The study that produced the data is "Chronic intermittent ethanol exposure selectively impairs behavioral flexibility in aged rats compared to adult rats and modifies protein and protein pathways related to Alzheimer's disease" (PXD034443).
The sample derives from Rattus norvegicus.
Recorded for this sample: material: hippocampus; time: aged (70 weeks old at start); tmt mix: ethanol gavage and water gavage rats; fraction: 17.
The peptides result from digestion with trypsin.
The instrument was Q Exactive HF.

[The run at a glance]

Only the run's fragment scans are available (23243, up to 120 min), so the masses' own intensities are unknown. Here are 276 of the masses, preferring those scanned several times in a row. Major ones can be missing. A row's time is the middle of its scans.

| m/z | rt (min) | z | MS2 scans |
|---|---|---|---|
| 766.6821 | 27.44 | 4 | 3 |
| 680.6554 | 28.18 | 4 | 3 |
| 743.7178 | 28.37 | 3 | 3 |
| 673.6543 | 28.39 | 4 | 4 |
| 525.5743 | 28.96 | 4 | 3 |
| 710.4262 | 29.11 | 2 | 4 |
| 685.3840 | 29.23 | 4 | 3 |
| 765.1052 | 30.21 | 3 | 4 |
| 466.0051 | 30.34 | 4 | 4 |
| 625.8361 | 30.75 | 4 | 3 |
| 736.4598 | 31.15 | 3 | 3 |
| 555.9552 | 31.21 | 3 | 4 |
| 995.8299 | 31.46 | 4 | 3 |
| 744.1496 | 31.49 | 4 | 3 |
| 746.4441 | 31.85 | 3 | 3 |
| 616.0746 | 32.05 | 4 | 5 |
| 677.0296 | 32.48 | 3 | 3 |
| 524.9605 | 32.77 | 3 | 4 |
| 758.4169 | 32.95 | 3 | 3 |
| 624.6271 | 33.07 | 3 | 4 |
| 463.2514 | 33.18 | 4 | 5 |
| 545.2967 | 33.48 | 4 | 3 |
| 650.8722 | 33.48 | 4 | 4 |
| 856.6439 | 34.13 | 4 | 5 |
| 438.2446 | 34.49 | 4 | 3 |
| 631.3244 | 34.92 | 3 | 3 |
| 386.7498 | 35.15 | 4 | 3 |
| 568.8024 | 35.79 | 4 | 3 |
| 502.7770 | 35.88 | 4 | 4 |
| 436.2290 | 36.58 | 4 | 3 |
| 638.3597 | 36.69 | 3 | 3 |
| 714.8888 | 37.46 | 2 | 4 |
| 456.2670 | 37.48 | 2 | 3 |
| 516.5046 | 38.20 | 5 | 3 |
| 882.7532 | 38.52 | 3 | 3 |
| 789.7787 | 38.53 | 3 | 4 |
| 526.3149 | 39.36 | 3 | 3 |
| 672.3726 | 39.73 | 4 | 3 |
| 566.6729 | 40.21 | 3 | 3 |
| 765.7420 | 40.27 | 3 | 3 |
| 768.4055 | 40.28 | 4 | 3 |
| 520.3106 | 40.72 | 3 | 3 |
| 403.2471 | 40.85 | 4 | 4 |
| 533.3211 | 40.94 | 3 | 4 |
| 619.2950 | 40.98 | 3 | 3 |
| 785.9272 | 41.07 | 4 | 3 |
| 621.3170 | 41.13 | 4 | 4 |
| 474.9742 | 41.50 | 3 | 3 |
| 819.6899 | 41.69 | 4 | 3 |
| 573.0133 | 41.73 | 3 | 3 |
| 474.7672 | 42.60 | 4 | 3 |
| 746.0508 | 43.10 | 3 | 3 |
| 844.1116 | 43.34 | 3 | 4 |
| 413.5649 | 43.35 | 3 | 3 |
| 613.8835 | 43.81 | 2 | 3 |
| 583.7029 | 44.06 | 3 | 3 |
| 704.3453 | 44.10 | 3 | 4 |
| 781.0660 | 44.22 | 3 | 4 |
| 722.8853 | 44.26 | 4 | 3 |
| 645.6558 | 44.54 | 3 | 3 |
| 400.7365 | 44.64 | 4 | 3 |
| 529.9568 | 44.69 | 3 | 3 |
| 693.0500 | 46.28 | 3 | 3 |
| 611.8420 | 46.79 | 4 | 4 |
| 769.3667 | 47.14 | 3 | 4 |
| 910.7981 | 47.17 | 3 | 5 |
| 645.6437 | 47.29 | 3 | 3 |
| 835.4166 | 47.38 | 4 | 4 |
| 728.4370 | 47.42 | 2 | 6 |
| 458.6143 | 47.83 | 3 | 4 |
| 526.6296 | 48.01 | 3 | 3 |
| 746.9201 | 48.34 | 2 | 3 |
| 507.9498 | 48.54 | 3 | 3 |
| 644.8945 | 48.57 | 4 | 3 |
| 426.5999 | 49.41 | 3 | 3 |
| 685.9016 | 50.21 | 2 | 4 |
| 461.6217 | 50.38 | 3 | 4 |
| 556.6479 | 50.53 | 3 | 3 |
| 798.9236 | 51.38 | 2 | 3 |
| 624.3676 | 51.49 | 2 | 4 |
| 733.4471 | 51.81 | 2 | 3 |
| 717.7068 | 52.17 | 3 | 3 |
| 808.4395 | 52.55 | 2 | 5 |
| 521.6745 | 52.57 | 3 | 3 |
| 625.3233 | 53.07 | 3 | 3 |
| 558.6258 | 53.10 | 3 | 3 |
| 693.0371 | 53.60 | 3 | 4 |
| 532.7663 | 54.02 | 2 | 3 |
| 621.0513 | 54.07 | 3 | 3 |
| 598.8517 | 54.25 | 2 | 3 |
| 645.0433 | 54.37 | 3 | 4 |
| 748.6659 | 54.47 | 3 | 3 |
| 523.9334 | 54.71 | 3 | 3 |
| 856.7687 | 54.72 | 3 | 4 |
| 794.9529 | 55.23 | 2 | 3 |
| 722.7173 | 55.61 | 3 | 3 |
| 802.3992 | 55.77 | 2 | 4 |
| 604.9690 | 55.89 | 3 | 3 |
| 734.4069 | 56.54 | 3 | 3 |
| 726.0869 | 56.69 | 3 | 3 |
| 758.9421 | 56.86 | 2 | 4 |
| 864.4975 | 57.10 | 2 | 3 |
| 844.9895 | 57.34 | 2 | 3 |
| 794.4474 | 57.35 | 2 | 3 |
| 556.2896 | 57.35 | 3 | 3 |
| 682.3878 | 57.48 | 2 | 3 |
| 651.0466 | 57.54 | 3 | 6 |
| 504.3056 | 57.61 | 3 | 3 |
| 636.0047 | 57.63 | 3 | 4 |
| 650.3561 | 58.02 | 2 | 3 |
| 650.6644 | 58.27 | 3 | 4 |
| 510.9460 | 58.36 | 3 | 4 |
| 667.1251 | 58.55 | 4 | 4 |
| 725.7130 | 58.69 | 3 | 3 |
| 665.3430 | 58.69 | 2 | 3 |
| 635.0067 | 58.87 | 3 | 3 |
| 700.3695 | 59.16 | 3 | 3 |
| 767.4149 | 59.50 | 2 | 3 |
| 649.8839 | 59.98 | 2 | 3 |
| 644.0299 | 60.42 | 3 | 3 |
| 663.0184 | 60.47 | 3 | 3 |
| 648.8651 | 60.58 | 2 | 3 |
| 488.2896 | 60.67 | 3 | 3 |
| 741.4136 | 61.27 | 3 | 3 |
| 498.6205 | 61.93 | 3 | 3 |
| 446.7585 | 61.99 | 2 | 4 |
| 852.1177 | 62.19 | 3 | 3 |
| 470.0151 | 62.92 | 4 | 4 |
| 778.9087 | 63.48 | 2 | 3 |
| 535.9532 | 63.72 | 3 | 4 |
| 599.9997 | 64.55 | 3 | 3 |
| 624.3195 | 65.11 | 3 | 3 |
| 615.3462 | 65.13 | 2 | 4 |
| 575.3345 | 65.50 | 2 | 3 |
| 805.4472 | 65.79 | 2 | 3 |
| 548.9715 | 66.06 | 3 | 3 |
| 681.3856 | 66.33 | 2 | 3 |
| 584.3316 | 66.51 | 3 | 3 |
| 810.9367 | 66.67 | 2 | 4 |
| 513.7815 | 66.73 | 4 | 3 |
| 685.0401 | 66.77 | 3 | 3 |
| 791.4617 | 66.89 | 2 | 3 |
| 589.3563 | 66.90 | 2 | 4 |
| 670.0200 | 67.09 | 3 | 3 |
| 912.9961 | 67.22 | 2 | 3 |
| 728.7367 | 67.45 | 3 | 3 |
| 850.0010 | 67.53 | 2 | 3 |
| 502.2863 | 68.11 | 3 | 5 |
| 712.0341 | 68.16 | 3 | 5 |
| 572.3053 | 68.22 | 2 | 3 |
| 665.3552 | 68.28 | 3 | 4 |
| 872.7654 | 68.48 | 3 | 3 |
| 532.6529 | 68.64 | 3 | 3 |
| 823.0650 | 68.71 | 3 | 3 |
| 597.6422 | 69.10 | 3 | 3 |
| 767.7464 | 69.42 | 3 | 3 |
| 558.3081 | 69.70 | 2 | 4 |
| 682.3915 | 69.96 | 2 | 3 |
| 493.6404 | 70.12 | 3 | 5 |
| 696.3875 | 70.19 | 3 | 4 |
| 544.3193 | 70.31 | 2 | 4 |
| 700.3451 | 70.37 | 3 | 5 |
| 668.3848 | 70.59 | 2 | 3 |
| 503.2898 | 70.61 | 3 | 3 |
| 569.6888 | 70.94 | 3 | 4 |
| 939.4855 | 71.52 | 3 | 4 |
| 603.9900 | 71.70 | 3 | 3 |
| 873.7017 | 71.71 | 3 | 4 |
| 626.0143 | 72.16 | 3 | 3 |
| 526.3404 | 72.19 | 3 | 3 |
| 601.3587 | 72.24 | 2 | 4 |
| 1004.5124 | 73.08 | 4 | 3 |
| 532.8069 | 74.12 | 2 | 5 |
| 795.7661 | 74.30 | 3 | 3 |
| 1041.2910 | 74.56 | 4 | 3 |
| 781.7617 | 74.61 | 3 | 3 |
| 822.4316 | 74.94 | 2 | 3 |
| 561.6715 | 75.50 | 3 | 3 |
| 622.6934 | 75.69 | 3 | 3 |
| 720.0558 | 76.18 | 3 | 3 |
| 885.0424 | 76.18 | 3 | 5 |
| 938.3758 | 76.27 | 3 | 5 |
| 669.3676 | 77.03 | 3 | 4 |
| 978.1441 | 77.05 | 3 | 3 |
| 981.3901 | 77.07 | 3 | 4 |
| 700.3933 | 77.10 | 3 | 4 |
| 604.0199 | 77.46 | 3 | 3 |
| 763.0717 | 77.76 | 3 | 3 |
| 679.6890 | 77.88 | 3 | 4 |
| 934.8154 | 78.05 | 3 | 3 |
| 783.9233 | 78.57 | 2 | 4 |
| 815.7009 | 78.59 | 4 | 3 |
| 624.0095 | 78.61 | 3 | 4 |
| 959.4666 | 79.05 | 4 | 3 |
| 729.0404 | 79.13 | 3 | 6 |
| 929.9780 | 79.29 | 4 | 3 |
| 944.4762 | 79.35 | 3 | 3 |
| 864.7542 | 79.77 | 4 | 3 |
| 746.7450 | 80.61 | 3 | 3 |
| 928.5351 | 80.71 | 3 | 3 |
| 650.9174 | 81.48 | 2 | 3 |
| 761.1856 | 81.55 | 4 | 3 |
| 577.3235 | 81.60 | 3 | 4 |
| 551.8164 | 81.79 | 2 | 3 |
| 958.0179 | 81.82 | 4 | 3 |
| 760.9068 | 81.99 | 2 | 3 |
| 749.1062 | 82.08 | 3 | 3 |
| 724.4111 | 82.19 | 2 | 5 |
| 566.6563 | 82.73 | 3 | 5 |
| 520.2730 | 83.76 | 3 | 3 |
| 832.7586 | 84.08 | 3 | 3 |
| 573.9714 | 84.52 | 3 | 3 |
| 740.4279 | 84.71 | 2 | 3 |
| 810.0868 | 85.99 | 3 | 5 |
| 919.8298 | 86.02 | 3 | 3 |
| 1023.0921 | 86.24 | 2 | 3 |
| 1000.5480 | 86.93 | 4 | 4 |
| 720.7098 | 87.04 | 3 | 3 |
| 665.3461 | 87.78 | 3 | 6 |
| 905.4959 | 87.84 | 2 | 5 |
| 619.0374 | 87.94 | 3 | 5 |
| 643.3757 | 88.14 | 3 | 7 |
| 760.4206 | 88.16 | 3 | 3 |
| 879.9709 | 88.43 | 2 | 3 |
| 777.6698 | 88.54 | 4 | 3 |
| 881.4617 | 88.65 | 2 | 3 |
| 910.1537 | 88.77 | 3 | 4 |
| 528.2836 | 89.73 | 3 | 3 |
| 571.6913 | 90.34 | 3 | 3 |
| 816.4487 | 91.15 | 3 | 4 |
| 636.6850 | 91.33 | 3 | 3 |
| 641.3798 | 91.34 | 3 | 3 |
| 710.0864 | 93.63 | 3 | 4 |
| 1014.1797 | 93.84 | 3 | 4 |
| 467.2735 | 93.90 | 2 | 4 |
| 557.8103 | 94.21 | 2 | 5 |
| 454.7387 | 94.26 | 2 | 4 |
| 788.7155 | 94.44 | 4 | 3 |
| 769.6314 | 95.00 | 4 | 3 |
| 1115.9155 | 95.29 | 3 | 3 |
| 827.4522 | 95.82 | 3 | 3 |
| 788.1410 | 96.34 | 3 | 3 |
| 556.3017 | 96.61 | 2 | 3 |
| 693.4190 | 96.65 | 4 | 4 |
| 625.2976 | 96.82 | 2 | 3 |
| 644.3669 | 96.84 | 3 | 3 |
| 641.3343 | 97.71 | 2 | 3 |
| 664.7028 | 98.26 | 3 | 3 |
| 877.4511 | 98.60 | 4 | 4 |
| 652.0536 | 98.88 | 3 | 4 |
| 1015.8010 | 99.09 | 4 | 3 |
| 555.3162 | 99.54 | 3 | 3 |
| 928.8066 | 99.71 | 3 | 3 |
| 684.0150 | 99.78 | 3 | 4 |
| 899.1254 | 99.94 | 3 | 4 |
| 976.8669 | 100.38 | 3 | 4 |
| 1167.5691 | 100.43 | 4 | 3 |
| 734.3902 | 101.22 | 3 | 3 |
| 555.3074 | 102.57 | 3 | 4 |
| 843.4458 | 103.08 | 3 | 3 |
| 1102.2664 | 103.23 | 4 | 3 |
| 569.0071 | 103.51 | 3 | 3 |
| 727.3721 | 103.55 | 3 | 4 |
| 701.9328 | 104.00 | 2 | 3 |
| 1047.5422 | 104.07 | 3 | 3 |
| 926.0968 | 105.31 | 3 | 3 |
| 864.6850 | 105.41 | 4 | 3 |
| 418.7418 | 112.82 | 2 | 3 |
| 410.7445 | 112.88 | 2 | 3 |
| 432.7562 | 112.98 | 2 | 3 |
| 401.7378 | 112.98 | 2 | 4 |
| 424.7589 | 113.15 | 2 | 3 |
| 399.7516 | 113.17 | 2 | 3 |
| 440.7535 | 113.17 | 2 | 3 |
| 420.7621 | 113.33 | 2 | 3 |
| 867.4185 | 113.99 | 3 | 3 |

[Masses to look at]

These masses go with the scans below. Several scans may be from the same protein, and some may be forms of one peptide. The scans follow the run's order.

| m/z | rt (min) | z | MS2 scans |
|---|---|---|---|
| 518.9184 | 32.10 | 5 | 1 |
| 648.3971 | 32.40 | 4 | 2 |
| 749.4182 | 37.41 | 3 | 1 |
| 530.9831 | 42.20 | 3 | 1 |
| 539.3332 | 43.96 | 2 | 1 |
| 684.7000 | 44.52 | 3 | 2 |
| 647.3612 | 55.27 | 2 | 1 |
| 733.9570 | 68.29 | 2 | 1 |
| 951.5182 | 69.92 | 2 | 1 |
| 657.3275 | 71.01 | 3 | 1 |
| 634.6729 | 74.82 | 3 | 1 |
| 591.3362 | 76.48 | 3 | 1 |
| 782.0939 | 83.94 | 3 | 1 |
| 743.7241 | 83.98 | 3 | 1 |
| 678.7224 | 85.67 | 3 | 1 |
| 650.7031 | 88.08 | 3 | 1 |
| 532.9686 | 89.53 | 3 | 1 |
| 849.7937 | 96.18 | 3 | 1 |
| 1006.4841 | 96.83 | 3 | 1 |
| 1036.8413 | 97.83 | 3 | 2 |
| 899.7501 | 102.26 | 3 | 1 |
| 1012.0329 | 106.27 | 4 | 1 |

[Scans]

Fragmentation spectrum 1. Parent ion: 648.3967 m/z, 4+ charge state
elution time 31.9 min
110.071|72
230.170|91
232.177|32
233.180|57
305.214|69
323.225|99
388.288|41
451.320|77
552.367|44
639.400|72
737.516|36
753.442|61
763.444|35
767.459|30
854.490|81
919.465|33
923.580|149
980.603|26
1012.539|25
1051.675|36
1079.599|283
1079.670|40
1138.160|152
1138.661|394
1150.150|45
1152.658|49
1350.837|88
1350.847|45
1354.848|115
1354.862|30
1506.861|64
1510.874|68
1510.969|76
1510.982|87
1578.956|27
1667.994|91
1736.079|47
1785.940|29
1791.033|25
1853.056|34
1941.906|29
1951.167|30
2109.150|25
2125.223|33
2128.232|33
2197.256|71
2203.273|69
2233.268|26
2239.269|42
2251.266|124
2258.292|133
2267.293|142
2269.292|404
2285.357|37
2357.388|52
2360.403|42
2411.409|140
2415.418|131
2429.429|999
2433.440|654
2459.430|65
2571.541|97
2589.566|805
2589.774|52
Top hit: (tmtpro)-K(tmtpro)ADGVK(tmtpro)PQTNSTK(tmtpro)
ID confidence: 90%
From: Calcium/calmodulin-dependent protein kinase type II subunit beta (Camk2b, P08413)
Assignments:
451.320	y1
552.367	y2
639.400	y3
753.442	y4
854.490	y5
1079.599	y7
1667.994	y10
737.516	b1
923.580	b3
980.603	b4
1079.670	b5
1051.675	a5
305.214	tag ion

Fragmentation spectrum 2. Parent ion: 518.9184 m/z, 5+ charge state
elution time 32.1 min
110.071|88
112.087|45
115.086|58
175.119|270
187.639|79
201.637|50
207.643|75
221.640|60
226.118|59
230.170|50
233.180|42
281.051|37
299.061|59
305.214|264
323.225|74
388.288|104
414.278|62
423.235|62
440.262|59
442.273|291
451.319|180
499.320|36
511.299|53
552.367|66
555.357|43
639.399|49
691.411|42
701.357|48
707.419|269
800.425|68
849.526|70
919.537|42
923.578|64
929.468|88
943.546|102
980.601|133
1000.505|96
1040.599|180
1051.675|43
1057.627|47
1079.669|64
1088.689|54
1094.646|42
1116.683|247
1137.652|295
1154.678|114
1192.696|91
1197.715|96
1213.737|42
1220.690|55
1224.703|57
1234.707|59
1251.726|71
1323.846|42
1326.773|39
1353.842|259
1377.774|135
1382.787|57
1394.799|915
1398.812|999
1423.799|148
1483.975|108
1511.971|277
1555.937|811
Same neutral mass as scan 1, at another charge and at about the same time. Shared peaks include that scan's b3, b4, b5, y1, y2 and y3.
Top hit: (tmtpro)-K(tmtpro)ADGVK(tmtpro)PQTNSTK(tmtpro)
ID confidence: 90%
From: Calcium/calmodulin-dependent protein kinase type II subunit beta (Camk2b, P08413)
Assignments:
451.319	y1
552.367	y2
639.399	y3
923.578	b3
980.601	b4
1079.669	b5
1511.971	b6
1051.675	a5
1483.975	a6
305.214	tag ion

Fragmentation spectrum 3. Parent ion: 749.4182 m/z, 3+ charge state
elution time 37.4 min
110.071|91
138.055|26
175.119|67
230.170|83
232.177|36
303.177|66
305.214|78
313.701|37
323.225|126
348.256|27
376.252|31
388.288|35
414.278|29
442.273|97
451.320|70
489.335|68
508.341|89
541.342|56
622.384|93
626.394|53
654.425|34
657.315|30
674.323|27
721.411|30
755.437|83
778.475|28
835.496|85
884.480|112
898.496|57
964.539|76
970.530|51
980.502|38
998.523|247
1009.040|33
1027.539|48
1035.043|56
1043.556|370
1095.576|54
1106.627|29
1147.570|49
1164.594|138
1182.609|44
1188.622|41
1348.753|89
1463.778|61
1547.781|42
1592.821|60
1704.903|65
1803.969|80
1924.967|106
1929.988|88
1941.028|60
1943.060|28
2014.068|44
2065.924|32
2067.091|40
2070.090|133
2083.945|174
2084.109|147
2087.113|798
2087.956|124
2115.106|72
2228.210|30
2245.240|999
Top hit: (tmtpro)-HVIEDEIK(tmtpro)QNEQR
ID confidence: 90%
From: Adenomatous polyposis coli protein (Apc, P70478)
Assignments:
175.119	y1
303.177	y2
674.323	y5
1106.627	y6
1348.753	y8
1463.778	y9
1592.821	y10
442.273	b1
541.342	b2
654.425	b3
898.496	b5
1027.539	b6
414.278	a1
110.071	imm H
305.214	tag ion

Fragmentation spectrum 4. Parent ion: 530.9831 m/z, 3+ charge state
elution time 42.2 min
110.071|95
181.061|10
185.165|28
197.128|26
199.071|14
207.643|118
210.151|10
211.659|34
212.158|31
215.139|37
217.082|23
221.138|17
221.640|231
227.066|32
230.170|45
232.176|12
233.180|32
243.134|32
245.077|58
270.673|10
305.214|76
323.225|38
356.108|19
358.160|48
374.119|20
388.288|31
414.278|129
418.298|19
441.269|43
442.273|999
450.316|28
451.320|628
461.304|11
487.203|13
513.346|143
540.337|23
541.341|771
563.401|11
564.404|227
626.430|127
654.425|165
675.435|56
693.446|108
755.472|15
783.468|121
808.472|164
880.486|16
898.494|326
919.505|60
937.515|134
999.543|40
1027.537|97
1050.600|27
Against scan 3, the neutral mass is about 655.31 Da lighter. Shared peaks include scan 3's b1, b2, b3, b5 and b6. Shifted by that mass: that scan's y6 to 451.320 (y1 here), y8 to 693.446 (y3 here), y9 to 808.472 (y4 here), y10 to 937.515 (y5 here).
Top hit: (tmtpro)-HVIEDEIK(tmtpro)
ID confidence: 99%
From: Adenomatous polyposis coli protein (Apc, P70478)
Assignments:
451.320	y1
564.404	y2
693.446	y3
808.472	y4
937.515	y5
1050.600	y6
442.273	b1
221.640	b1^2
541.341	b2
654.425	b3
783.468	b4
898.494	b5
1027.537	b6
675.435	y3-18
919.505	y5-18
880.486	b5-18
414.278	a1
513.346	a2
626.430	a3
755.472	a4
999.543	a6
215.139	int(IE-28)
217.082	int(ED-28)
227.066	int(ED-18)
243.134	int(IE)
245.077	int(ED)
356.108	int(EDE-18)
358.160	int(IED)
374.119	int(EDE)
487.203	int(IEDE)
110.071	imm H
305.214	tag ion

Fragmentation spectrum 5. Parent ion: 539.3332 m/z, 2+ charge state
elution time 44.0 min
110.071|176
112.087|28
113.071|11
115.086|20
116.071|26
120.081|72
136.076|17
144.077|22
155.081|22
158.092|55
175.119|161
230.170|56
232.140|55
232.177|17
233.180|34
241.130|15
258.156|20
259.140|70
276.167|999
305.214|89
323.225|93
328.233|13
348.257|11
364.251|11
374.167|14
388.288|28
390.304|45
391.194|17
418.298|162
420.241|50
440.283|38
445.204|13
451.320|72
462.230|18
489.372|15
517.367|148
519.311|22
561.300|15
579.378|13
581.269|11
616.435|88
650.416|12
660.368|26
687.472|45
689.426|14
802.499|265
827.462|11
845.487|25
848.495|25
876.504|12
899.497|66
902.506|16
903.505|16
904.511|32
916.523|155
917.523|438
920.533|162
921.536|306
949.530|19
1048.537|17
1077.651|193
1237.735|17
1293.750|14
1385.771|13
Top hit: (tmtpro)-LVVADTR
ID confidence: 99%
From: Ubiquitin-like modifier-activating enzyme 1 (Uba1, Q5U300)
Assignments:
175.119	y1
276.167	y2
391.194	y3
462.230	y4
561.300	y5
660.368	y6
418.298	b1
517.367	b2
616.435	b3
687.472	b4
802.499	b5
158.092	y1-17
258.156	y2-18
259.140	y2-17
374.167	y3-17
445.204	y4-17
390.304	a1
489.372	a2
1077.651	precursor
112.087	imm R-17
305.214	tag ion

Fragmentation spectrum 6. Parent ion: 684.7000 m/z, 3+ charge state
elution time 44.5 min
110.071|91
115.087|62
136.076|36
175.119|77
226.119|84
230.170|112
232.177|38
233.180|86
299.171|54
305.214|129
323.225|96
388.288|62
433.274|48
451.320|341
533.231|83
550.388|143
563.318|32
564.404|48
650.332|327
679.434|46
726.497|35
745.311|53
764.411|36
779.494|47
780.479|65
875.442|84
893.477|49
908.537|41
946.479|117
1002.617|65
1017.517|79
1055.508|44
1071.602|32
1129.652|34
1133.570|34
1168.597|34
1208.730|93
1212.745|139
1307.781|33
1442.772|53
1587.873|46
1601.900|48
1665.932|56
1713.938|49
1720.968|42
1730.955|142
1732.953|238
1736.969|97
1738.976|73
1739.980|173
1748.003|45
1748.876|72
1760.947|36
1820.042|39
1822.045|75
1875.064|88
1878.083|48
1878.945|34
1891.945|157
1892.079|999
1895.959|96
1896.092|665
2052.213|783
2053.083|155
Top hit: (tmtpro)-DLNDK(tmtpro)LPDNEDR
ID confidence: 90%
From: Adenomatous polyposis coli protein (Apc, P70478)
Assignments:
175.119	y1
533.231	y4
745.311	y6
1307.781	b6
305.214	tag ion

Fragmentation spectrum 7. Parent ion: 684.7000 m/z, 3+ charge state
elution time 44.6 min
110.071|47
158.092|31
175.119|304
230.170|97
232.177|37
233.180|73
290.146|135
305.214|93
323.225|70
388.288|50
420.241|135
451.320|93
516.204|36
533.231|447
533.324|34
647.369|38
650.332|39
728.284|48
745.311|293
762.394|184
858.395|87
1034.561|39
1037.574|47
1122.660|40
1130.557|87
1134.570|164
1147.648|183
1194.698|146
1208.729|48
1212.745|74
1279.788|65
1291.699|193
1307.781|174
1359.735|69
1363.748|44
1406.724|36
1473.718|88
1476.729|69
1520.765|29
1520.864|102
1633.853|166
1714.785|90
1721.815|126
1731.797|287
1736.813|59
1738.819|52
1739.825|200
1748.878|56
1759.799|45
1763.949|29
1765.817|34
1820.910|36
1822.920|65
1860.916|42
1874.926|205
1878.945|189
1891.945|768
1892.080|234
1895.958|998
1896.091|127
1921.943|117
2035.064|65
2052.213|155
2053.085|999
Same precursor as scan 6 and at about the same time. The peaks in common include scan 6's b6, y1, y4 and y6.
Top hit: (tmtpro)-DLNDK(tmtpro)LPDNEDR
ID confidence: 99%
From: Adenomatous polyposis coli protein (Apc, P70478)
Assignments:
175.119	y1
290.146	y2
533.231	y4
745.311	y6
858.395	y7
420.241	b1
533.324	b2
647.369	b3
762.394	b4
1194.698	b5
1307.781	b6
158.092	y1-17
516.204	y4-17
728.284	y6-17
1279.788	a6
305.214	tag ion

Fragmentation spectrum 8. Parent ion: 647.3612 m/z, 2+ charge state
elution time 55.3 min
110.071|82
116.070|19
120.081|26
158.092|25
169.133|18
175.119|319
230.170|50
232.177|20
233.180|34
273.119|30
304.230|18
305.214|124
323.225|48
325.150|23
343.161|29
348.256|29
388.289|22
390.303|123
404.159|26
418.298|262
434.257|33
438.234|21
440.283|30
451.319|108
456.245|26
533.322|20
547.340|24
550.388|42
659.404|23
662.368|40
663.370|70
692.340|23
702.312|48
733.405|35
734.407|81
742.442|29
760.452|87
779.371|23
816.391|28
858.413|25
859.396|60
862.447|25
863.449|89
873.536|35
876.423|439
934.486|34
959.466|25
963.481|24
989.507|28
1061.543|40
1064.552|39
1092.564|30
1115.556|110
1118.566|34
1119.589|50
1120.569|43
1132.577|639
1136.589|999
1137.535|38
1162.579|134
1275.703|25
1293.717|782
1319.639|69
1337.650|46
Top hit: (tmtpro)-LPSGTIMDR
ID confidence: 99%
From: Ubiquitin conjugation factor E4 (Ube4b, A0A8I6GAW9)
Assignments:
175.119	y1
692.340	y6
779.371	y7
876.423	y8
418.298	b1
659.404	b4
760.452	b5
873.536	b6
158.092	y1-17
273.119	y2-17
404.159	y3-17
858.413	y8-18
859.396	y8-17
742.442	b5-18
390.303	a1
1293.717	precursor
343.161	int(PSGT)
456.245	int(PSGTI)
305.214	tag ion

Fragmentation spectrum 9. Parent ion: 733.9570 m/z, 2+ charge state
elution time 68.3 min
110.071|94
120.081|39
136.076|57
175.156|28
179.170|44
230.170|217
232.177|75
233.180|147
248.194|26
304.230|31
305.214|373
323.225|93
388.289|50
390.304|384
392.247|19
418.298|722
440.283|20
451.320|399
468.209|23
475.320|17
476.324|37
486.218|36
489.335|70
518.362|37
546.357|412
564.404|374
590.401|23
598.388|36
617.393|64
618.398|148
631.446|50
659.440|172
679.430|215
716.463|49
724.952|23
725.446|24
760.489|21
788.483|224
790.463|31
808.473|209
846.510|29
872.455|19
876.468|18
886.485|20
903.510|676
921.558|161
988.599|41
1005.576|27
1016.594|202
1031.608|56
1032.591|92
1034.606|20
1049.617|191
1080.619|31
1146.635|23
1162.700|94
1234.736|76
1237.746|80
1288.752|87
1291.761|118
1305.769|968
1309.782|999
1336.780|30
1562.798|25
Top hit: (tmtpro)-IQLEDIK(tmtpro)
ID confidence: 70%
Competing matches: (tmtpro)-LQIEDLK(tmtpro) (confidence 25%)
Mass alone cannot separate the I and L versions.
From: Vacuolar protein sorting-associated protein 11 homolog (Vps11, D3ZTB4)
Assignments, assuming the first:
451.320	y1
564.404	y2
679.430	y3
808.473	y4
921.558	y5
1049.617	y6
418.298	b1
546.357	b2
659.440	b3
788.483	b4
903.510	b5
1016.594	b6
790.463	y4-18
1031.608	y6-18
1032.591	y6-17
886.485	b5-17
390.304	a1
518.362	a2
631.446	a3
760.489	a4
988.599	a6
724.952	precursor-18^2
725.446	precursor-17^2
486.218	int(QLED)
305.214	tag ion

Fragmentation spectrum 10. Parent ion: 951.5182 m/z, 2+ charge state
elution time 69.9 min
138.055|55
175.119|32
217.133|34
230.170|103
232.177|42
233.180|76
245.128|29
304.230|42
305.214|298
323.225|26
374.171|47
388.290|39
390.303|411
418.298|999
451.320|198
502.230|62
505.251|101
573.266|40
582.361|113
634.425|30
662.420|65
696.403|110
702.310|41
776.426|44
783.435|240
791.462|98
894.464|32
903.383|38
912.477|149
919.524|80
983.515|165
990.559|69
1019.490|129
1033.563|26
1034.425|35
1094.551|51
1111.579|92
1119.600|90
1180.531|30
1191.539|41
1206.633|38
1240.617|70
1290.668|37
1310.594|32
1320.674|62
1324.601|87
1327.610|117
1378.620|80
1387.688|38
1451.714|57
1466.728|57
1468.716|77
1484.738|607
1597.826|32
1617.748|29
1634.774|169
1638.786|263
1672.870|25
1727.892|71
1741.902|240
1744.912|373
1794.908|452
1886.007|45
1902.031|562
Top hit: (tmtpro)-LPFEQAESNMK(tmtpro)
ID confidence: 99%
From: Vacuolar protein sorting-associated protein 11 homolog (Vps11, D3ZTB4)
Assignments:
451.320	y1
582.361	y2
696.403	y3
783.435	y4
912.477	y5
983.515	y6
1111.579	y7
1240.617	y8
1387.688	y9
1484.738	y10
418.298	b1
662.420	b3
791.462	b4
919.524	b5
990.559	b6
1119.600	b7
1206.633	b8
1320.674	b9
1451.714	b10
894.464	y5-18
1094.551	y7-17
1466.728	y10-18
390.303	a1
634.425	a3
1902.031	precursor
217.133	int(PF-28)
245.128	int(PF)
374.171	int(PFE)
502.230	int(PFEQ)
573.266	int(PFEQA)
702.310	int(PFEQAE)
305.214	tag ion

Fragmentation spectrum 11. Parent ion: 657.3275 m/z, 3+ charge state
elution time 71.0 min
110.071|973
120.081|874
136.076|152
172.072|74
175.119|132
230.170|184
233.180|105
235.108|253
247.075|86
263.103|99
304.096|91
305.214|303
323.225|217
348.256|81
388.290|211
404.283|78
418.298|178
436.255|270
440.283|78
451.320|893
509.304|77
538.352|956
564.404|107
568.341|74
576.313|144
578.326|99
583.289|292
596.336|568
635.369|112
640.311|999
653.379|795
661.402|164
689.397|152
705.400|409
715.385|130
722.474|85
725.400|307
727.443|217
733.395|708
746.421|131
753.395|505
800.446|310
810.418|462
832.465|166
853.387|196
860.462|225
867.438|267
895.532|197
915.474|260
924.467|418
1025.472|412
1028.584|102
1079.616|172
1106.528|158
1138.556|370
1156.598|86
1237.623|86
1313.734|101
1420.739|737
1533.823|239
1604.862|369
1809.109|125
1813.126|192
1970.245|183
Top hit: (tmtpro)-MM(ox)GLGGGMDFDSK(tmtpro)
ID confidence: 98%
From: NAD-dependent protein deacetylase sirtuin-2 (Sirt2, Q5RJQ4)
Assignments:
451.320	y1
538.352	y2
653.379	y3
800.446	y4
915.474	y5
436.255	b1
583.289	b2
640.311	b3
753.395	b4
810.418	b5
867.438	b6
924.467	b7
635.369	y3-18
576.313	b3-64
689.397	b4-64
746.421	b5-64
860.462	b7-64
1106.528	b9-64
725.400	a4
172.072	int(GGG)
235.108	int(DF-28)
247.075	int(MD)
263.103	int(DF)
304.096	int(GMD)
120.081	imm F
305.214	tag ion

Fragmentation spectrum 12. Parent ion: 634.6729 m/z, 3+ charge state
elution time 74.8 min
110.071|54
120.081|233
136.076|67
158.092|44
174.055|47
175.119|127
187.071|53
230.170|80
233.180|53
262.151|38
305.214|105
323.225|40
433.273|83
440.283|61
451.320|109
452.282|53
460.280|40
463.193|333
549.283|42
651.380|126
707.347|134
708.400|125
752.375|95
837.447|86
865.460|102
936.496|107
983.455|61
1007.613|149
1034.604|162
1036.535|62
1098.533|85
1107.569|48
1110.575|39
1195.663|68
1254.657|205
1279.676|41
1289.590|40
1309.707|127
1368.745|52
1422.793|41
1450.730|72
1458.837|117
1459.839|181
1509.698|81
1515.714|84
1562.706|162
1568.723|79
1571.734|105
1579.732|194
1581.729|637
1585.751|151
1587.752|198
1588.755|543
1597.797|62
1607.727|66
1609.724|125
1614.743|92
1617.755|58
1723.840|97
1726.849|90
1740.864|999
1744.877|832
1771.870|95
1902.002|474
Top hit: (tmtpro)-QAFGEQALMRPTTF isolated at M+1
ID confidence: 80%
From: Regulator of MON1-CCZ1 complex (Rmc1, Q5PPI8), if the peptide is right
Assignments:
752.375	y6
865.460	y7
936.496	y8
433.273	b1
651.380	b3
708.400	b4
837.447	b5
1036.535	b7
120.081	imm F
305.214	tag ion

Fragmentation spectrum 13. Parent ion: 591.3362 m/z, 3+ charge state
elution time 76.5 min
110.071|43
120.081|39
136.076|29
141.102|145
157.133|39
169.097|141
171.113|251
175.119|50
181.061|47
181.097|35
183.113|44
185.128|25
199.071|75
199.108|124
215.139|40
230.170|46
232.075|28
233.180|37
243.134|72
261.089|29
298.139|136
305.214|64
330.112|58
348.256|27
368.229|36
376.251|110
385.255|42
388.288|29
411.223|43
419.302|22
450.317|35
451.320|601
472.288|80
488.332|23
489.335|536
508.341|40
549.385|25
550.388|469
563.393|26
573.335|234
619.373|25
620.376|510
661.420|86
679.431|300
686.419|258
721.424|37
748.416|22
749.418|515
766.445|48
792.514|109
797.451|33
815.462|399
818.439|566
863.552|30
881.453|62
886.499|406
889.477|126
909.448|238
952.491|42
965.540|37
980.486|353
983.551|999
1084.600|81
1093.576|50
Top hit: (tmtpro)-ALMEC(cam)ALEVK(tmtpro)
ID confidence: 99%
From: Adenomatous polyposis coli protein (Apc, P70478)
Assignments:
451.320	y1
550.388	y2
679.431	y3
792.514	y4
863.552	y5
376.251	b1
489.335	b2
620.376	b3
749.418	b4
909.448	b5
980.486	b6
1093.576	b7
661.420	y3-18
348.256	a1
721.424	a4
881.453	a5
952.491	a6
886.499	precursor^2
157.133	int(AL-28)
185.128	int(AL)
215.139	int(LE-28)
232.075	int(C(cam)A)
243.134	int(LE)
261.089	int(ME)
305.214	tag ion

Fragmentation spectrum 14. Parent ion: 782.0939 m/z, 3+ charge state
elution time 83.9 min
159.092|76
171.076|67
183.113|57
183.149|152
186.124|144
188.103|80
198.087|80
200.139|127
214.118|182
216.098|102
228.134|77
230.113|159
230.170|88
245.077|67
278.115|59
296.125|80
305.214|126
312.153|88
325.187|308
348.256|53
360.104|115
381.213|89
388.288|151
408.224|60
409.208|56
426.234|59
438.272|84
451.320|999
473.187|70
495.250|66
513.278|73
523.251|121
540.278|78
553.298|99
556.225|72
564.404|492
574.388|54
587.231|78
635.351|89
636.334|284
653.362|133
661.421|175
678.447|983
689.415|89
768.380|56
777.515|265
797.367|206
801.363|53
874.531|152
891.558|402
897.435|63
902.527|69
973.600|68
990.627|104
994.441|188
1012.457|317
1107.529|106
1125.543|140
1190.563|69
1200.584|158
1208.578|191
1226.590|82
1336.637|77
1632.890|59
Top hit: QSPINIDEDLTQVNVNLK(tmtpro)
ID confidence: 99%
From: Receptor-type tyrosine-protein phosphatase zeta (Ptprz1, Q62656)
Assignments:
451.320	y1
564.404	y2
678.447	y3
777.515	y4
891.558	y5
990.627	y6
216.098	b2
426.234	b4
540.278	b5
653.362	b6
897.435	b8
1012.457	b9
1125.543	b10
1226.590	b11
661.421	y3-17
874.531	y5-17
973.600	y6-17
198.087	b2-18
296.125	b3-17
408.224	b4-18
409.208	b4-17
523.251	b5-17
635.351	b6-18
636.334	b6-17
994.441	b9-18
1107.529	b10-18
1208.578	b11-18
1336.637	b12-18
188.103	a2
186.124	int(VN-28)
200.139	int(IN-28)
214.118	int(VN)
228.134	int(IN)
230.113	int(TQ)
245.077	int(DE)
325.187	int(PIN)
360.104	int(DED)
438.272	int(PINI)
473.187	int(IDED)
553.298	int(PINID)
305.214	tag ion

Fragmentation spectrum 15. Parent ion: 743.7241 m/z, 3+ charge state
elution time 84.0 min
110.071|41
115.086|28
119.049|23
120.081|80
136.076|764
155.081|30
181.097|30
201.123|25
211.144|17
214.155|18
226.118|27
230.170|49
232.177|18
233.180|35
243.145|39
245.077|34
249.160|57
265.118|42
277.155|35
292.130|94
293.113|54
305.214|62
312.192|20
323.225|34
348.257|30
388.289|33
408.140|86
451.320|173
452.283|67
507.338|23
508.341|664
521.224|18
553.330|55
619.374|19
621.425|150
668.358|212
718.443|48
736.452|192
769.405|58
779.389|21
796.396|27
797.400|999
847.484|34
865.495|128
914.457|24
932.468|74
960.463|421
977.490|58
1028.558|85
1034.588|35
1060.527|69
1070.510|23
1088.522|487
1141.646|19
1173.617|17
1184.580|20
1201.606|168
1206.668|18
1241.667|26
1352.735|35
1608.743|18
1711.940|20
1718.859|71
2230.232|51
Top hit: (tmtpro)-FTDEYQLYEDIGK(tmtpro)
ID confidence: 99%
From: Calcium/calmodulin-dependent protein kinase type II subunit beta (Camk2b, P08413)
Assignments:
451.320	y1
508.341	y2
621.425	y3
736.452	y4
865.495	y5
1028.558	y6
1141.646	y7
452.283	b1
553.330	b2
668.358	b3
797.400	b4
960.463	b5
1088.522	b6
1201.606	b7
1608.743	b10
718.443	y4-18
847.484	y5-18
779.389	b4-18
1070.510	b6-18
1184.580	b7-17
769.405	a4
932.468	a5
1060.527	a6
1173.617	a7
245.077	int(DE)
249.160	int(LY-28)
265.118	int(EY-28)
277.155	int(LY)
292.130	int(YQ)
293.113	int(EY)
408.140	int(DEY)
521.224	int(LYED)
120.081	imm F
136.076	imm Y
305.214	tag ion

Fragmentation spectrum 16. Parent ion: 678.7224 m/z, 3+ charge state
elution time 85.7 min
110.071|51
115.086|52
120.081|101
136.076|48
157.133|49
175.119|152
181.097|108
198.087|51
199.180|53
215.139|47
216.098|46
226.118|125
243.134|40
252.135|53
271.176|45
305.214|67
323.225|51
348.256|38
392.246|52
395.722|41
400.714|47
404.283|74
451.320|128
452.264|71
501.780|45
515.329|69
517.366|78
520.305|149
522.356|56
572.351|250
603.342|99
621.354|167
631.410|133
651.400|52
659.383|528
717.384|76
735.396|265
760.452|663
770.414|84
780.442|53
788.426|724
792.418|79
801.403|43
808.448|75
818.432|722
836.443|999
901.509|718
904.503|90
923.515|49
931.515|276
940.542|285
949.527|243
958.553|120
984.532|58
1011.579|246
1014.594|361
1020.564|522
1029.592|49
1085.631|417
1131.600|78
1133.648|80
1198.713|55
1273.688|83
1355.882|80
Top hit: (tmtpro)-SQTNTLAIIESGGGILR
ID confidence: 99%
From: Adenomatous polyposis coli protein (Apc, P70478)
Assignments:
175.119	y1
515.329	y5
572.351	y6
659.383	y7
788.426	y8
901.509	y9
1014.594	y10
1085.631	y11
1198.713	y12
392.246	b1
520.305	b2
621.354	b3
735.396	b4
836.443	b5
949.527	b6
1020.564	b7
1133.648	b8
271.176	y2-17
770.414	y8-18
603.342	b3-18
717.384	b4-18
818.432	b5-18
931.515	b6-18
808.448	a5
198.087	int(TN-18)
215.139	int(TL)
216.098	int(TN)
243.134	int(IE)
305.214	tag ion

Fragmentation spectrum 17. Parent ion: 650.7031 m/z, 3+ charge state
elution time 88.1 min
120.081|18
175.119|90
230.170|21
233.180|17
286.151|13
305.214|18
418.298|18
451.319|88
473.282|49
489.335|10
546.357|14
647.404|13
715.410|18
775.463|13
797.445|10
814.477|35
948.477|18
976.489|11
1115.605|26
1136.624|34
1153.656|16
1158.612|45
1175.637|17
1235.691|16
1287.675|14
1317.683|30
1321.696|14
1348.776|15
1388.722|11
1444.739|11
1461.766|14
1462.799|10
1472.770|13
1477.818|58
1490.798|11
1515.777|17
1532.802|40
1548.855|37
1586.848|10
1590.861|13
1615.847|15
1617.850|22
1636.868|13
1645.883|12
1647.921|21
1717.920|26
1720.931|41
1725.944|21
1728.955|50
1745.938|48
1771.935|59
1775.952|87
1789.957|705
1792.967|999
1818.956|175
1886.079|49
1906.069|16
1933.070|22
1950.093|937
Top hit: (tmtpro)-LAGTQPLEVLEAVQR + a sodium ion in place of a proton (+21.982 Da) (site open)
ID confidence: 90%
From: Ubiquitin-like modifier-activating enzyme 1 (Uba1, Q5U300)
Assignments:
175.119	y1
473.282	y4
715.410	y6
814.477	y7
1175.637	y10
1461.766	y13
1532.802	y14
418.298	b1
489.335	b2
546.357	b3
647.404	b4
775.463	b5
1136.624	b8
1235.691	b9
1348.776	b10
1477.818	b11
1548.855	b12
1647.921	b13
286.151	y2-17
797.445	y7-17
948.477	y8-17
1158.612	y10-17
1444.739	y13-17
1515.777	y14-17
1950.093	precursor
305.214	tag ion

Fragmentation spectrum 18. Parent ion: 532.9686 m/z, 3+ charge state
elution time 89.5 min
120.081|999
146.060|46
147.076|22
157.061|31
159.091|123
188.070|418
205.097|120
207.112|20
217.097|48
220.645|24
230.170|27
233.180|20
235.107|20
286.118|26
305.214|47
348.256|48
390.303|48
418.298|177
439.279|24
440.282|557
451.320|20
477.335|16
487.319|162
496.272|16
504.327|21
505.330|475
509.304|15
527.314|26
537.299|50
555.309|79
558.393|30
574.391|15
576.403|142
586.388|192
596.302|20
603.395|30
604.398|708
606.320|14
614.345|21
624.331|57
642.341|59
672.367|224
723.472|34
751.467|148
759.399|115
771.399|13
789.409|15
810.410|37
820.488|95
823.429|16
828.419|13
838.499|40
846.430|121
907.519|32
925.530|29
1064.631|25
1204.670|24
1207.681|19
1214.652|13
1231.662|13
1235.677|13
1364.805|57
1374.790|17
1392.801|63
Top hit: unknown

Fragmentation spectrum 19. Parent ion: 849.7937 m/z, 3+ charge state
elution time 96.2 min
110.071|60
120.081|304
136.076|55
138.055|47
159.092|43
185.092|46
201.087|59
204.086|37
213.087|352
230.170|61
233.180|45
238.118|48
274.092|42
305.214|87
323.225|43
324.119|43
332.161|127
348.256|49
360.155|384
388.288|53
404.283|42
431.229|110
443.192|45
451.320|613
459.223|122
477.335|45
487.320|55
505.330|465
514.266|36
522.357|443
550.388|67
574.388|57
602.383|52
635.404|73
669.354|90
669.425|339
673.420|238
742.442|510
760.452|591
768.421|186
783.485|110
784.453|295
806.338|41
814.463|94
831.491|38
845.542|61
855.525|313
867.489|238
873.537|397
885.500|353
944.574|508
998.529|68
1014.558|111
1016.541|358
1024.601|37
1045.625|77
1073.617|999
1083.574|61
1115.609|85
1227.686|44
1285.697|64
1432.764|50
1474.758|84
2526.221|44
Top hit: (tmtpro)-SLPASLAEPDFVMTDFAK(tmtpro)
ID confidence: 99%
From: Ubiquitin-like modifier-activating enzyme 1 (Uba1, Q5U300)
Assignments:
451.320	y1
522.357	y2
669.425	y3
784.453	y4
885.500	y5
1016.541	y6
1115.609	y7
1474.758	y10
505.330	b2
602.383	b3
673.420	b4
760.452	b5
873.537	b6
944.574	b7
1073.617	b8
1285.697	b10
1432.764	b11
867.489	y5-18
998.529	y6-18
487.320	b2-18
742.442	b5-18
855.525	b6-18
477.335	a2
574.388	a3
845.542	a6
1045.625	a8
185.092	int(PD-28)
201.087	int(AE)
213.087	int(PD)
360.155	int(PDF)
459.223	int(PDFV)
120.081	imm F
305.214	tag ion

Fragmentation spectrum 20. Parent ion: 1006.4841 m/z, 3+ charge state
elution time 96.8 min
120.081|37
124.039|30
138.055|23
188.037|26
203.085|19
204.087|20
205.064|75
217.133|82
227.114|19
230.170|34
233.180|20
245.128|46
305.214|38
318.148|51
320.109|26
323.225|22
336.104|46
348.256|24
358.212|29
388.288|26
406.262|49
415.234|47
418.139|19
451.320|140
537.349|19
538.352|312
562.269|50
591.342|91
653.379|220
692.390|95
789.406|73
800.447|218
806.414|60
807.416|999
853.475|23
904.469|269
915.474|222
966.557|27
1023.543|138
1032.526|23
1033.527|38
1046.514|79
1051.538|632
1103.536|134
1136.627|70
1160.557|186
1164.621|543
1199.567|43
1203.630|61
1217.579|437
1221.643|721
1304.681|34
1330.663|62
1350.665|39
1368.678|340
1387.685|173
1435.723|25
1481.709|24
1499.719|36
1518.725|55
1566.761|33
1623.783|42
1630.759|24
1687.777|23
Relative to scan 11, this peptide measures about 1047.47 Da heavier. The peaks in common include that scan's y1, y2, y3, y4 and y5. Moved by the same mass: scan 11's b2 to 1630.759 (b12 here), b3 to 1687.777 (b13 here).
Top hit: (tmtpro)-TGQTDPFLGM(ox)MMGLGGGMDFDSK(tmtpro)
ID confidence: 98%
From: NAD-dependent protein deacetylase sirtuin-2 (Sirt2, Q5RJQ4)
Assignments:
451.320	y1
538.352	y2
653.379	y3
800.447	y4
915.474	y5
1046.514	y6
1103.536	y7
1160.557	y8
1217.579	y9
1330.663	y10
1387.685	y11
1518.725	y12
406.262	b1
591.342	b3
692.390	b4
807.416	b5
904.469	b6
1051.538	b7
1164.621	b8
1221.643	b9
1368.678	b10
1499.719	b11
1630.759	b12
1687.777	b13
1199.567	y9-18
789.406	b5-18
1033.527	b7-18
1203.630	b9-18
1304.681	b10-64
1350.665	b10-18
1435.723	b11-64
1481.709	b11-18
1566.761	b12-64
1623.783	b13-64
1023.543	a7
1136.627	a8
205.064	int(GM(ox))
217.133	int(PF-28)
245.128	int(PF)
318.148	int(LGM(ox))
320.109	int(MMG)
336.104	int(GM(ox)M)
358.212	int(PFL)
415.234	int(PFLG)
562.269	int(PFLGM(ox))
120.081	imm F
305.214	tag ion

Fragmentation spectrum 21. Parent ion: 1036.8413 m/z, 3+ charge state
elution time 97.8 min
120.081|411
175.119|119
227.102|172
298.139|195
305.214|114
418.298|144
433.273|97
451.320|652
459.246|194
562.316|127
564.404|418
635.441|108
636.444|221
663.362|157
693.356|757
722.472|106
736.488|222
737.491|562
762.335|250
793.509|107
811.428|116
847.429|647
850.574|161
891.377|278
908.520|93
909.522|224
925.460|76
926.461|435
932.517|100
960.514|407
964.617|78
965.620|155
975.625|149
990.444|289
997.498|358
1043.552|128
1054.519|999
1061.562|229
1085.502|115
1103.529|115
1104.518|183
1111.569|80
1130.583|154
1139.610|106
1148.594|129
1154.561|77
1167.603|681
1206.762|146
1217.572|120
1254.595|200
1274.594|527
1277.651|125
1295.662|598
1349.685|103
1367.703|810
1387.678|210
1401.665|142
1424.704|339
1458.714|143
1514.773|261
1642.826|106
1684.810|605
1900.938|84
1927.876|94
Top hit: (tmtpro)-IC(cam)DPGLTSFEPEALGNLVEGMDFHR
ID confidence: 99%
From: Calcium/calmodulin-dependent protein kinase type II subunit beta (Camk2b, P08413)
Assignments:
175.119	y1
459.246	y3
762.335	y6
891.377	y7
990.444	y8
1103.529	y9
1217.572	y10
1274.594	y11
1387.678	y12
1458.714	y13
1684.810	y15
418.298	b1
693.356	b3
847.429	b5
960.514	b6
1061.562	b7
1148.594	b8
1295.662	b9
1424.704	b10
1043.552	b7-18
1130.583	b8-18
1277.651	b9-18
932.517	a6
227.102	int(EP)
298.139	int(PEA)
120.081	imm F
305.214	tag ion

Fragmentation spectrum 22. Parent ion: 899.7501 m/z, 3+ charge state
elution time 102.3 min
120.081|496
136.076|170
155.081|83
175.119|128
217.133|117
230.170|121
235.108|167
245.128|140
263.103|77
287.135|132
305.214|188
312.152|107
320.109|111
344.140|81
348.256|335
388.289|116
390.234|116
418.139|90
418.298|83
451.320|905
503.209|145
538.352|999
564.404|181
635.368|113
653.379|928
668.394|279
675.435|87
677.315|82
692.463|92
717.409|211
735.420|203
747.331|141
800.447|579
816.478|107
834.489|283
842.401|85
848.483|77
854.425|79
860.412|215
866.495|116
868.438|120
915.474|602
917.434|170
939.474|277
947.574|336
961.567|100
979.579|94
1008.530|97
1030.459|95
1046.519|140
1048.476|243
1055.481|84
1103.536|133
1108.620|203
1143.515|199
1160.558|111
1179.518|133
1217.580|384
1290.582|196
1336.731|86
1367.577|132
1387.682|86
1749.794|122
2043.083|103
Relative to scan 20, the neutral mass is about 320.20 Da lighter. Shared peaks include scan 20's y3, y4, y5, y6, y7, y8, y9 and y11. Shifted by that mass: that scan's b10 to 1048.476, b11 to 1179.518, b13 to 1367.577.
Top hit: TGQTDPFLGMMMGLGGGMDFDSK(tmtpro)
ID confidence: 99%
From: NAD-dependent protein deacetylase sirtuin-2 (Sirt2, Q5RJQ4)
Assignments:
451.320	y1
538.352	y2
653.379	y3
800.447	y4
915.474	y5
1046.519	y6
1103.536	y7
1160.558	y8
1217.580	y9
1387.682	y11
287.135	b3
503.209	b5
747.331	b7
860.412	b8
917.434	b9
1048.476	b10
1179.518	b11
1367.577	b13
635.368	y3-18
842.401	b8-18
1030.459	b10-18
217.133	int(PF-28)
235.108	int(DF-28)
245.128	int(PF)
263.103	int(DF)
320.109	int(GMM)
677.315	int(PFLGMM)
120.081	imm F
305.214	tag ion

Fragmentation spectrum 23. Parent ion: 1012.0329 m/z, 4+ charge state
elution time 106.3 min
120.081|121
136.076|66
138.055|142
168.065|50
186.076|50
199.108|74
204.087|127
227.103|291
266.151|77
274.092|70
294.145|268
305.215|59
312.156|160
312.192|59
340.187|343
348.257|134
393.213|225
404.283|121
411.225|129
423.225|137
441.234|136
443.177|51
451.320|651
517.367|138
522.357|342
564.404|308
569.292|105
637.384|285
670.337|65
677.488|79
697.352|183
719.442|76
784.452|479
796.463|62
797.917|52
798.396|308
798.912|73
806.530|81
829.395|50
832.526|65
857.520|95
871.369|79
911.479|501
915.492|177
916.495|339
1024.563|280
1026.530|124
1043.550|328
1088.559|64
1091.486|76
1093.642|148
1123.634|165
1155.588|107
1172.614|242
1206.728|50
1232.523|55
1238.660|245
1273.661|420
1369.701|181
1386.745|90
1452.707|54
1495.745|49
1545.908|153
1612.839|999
Top hit: (tmtpro)-YSDQLIVDMPTEDAELDLFPELIGTEEIIK(tmtpro)
ID confidence: 90%
From: Receptor-type tyrosine-protein phosphatase zeta (Ptprz1, Q62656)
Assignments:
451.320	y1
564.404	y2
677.488	y3
806.530	y4
1093.642	y7
1206.728	y8
1545.908	y11
670.337	b3
798.396	b4
911.479	b5
1024.563	b6
1123.634	b7
1238.660	b8
1369.701	b9
340.187	int(PEL)
443.177	int(PTED)
120.081	imm F
136.076	imm Y
305.215	tag ion

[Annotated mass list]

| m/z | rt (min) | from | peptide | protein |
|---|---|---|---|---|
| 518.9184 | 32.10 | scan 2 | (tmtpro)-K(tmtpro)ADGVK(tmtpro)PQTNSTK(tmtpro) | Camk2b |
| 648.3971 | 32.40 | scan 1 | (tmtpro)-K(tmtpro)ADGVK(tmtpro)PQTNSTK(tmtpro) | Camk2b |
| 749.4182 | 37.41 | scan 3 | (tmtpro)-HVIEDEIK(tmtpro)QNEQR | Apc |
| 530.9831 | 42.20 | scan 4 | (tmtpro)-HVIEDEIK(tmtpro) | Apc |
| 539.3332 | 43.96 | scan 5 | (tmtpro)-LVVADTR | Uba1 |
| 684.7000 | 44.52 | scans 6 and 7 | (tmtpro)-DLNDK(tmtpro)LPDNEDR | Apc |
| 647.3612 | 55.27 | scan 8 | (tmtpro)-LPSGTIMDR | Ube4b |
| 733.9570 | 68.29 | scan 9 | (tmtpro)-IQLEDIK(tmtpro) (I or L uncertain) | Vps11 |
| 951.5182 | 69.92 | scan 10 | (tmtpro)-LPFEQAESNMK(tmtpro) | Vps11 |
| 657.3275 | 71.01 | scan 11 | (tmtpro)-MM(ox)GLGGGMDFDSK(tmtpro) | Sirt2 |
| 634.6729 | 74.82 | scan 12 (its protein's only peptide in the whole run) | (tmtpro)-QAFGEQALMRPTTF isolated at M+1 (uncertain) | Rmc1, if the peptide is right (rests on one peptide) |
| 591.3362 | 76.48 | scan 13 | (tmtpro)-ALMEC(cam)ALEVK(tmtpro) | Apc |
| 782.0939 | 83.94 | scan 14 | QSPINIDEDLTQVNVNLK(tmtpro) | Ptprz1 |
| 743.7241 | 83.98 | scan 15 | (tmtpro)-FTDEYQLYEDIGK(tmtpro) | Camk2b |
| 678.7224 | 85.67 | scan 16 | (tmtpro)-SQTNTLAIIESGGGILR | Apc |
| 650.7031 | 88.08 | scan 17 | (tmtpro)-LAGTQPLEVLEAVQR + a sodium ion in place of a proton (+21.982 Da) (site open) | Uba1 |
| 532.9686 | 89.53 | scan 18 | not assigned | - |
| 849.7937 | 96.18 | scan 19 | (tmtpro)-SLPASLAEPDFVMTDFAK(tmtpro) | Uba1 |
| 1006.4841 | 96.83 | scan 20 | (tmtpro)-TGQTDPFLGM(ox)MMGLGGGMDFDSK(tmtpro) | Sirt2 |
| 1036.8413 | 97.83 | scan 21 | (tmtpro)-IC(cam)DPGLTSFEPEALGNLVEGMDFHR | Camk2b |
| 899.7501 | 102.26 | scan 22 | TGQTDPFLGMMMGLGGGMDFDSK(tmtpro) | Sirt2 |
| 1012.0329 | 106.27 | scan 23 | (tmtpro)-YSDQLIVDMPTEDAELDLFPELIGTEEIIK(tmtpro) | Ptprz1 |

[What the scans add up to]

- Scans 1, 2, 15 and 21: 3 peptides of Calcium/calmodulin-dependent protein kinase type II subunit beta (Camk2b, P08413). These scans cover residues 10-22, 348-360 and 436-460 of its 542 residues.
- Scans 3, 4, 6, 7, 13 and 16: 5 peptides of Adenomatous polyposis coli protein (Apc, P70478). These scans cover residues 569-578, 622-638, 1052-1064 and 1820-1831 of its 2842 residues.
- Scans 5, 17 and 19: 3 peptides of Ubiquitin-like modifier-activating enzyme 1 (Uba1, Q5U300). These scans cover residues 186-192, 305-322 and 679-693 of its 1058 residues.
- Scans 9 and 10: 2 peptides of Vacuolar protein sorting-associated protein 11 homolog (Vps11, D3ZTB4). These scans cover residues 518-524 and 536-546 of its 941 residues.
- Scans 11, 20 and 22: 2 peptides of NAD-dependent protein deacetylase sirtuin-2 (Sirt2, Q5RJQ4). These scans cover residues 253-275 of its 350 residues.
- Scans 14 and 23: 2 peptides of Receptor-type tyrosine-protein phosphatase zeta (Ptprz1, Q62656). These scans cover residues 61-78 and 400-429 of its 2316 residues.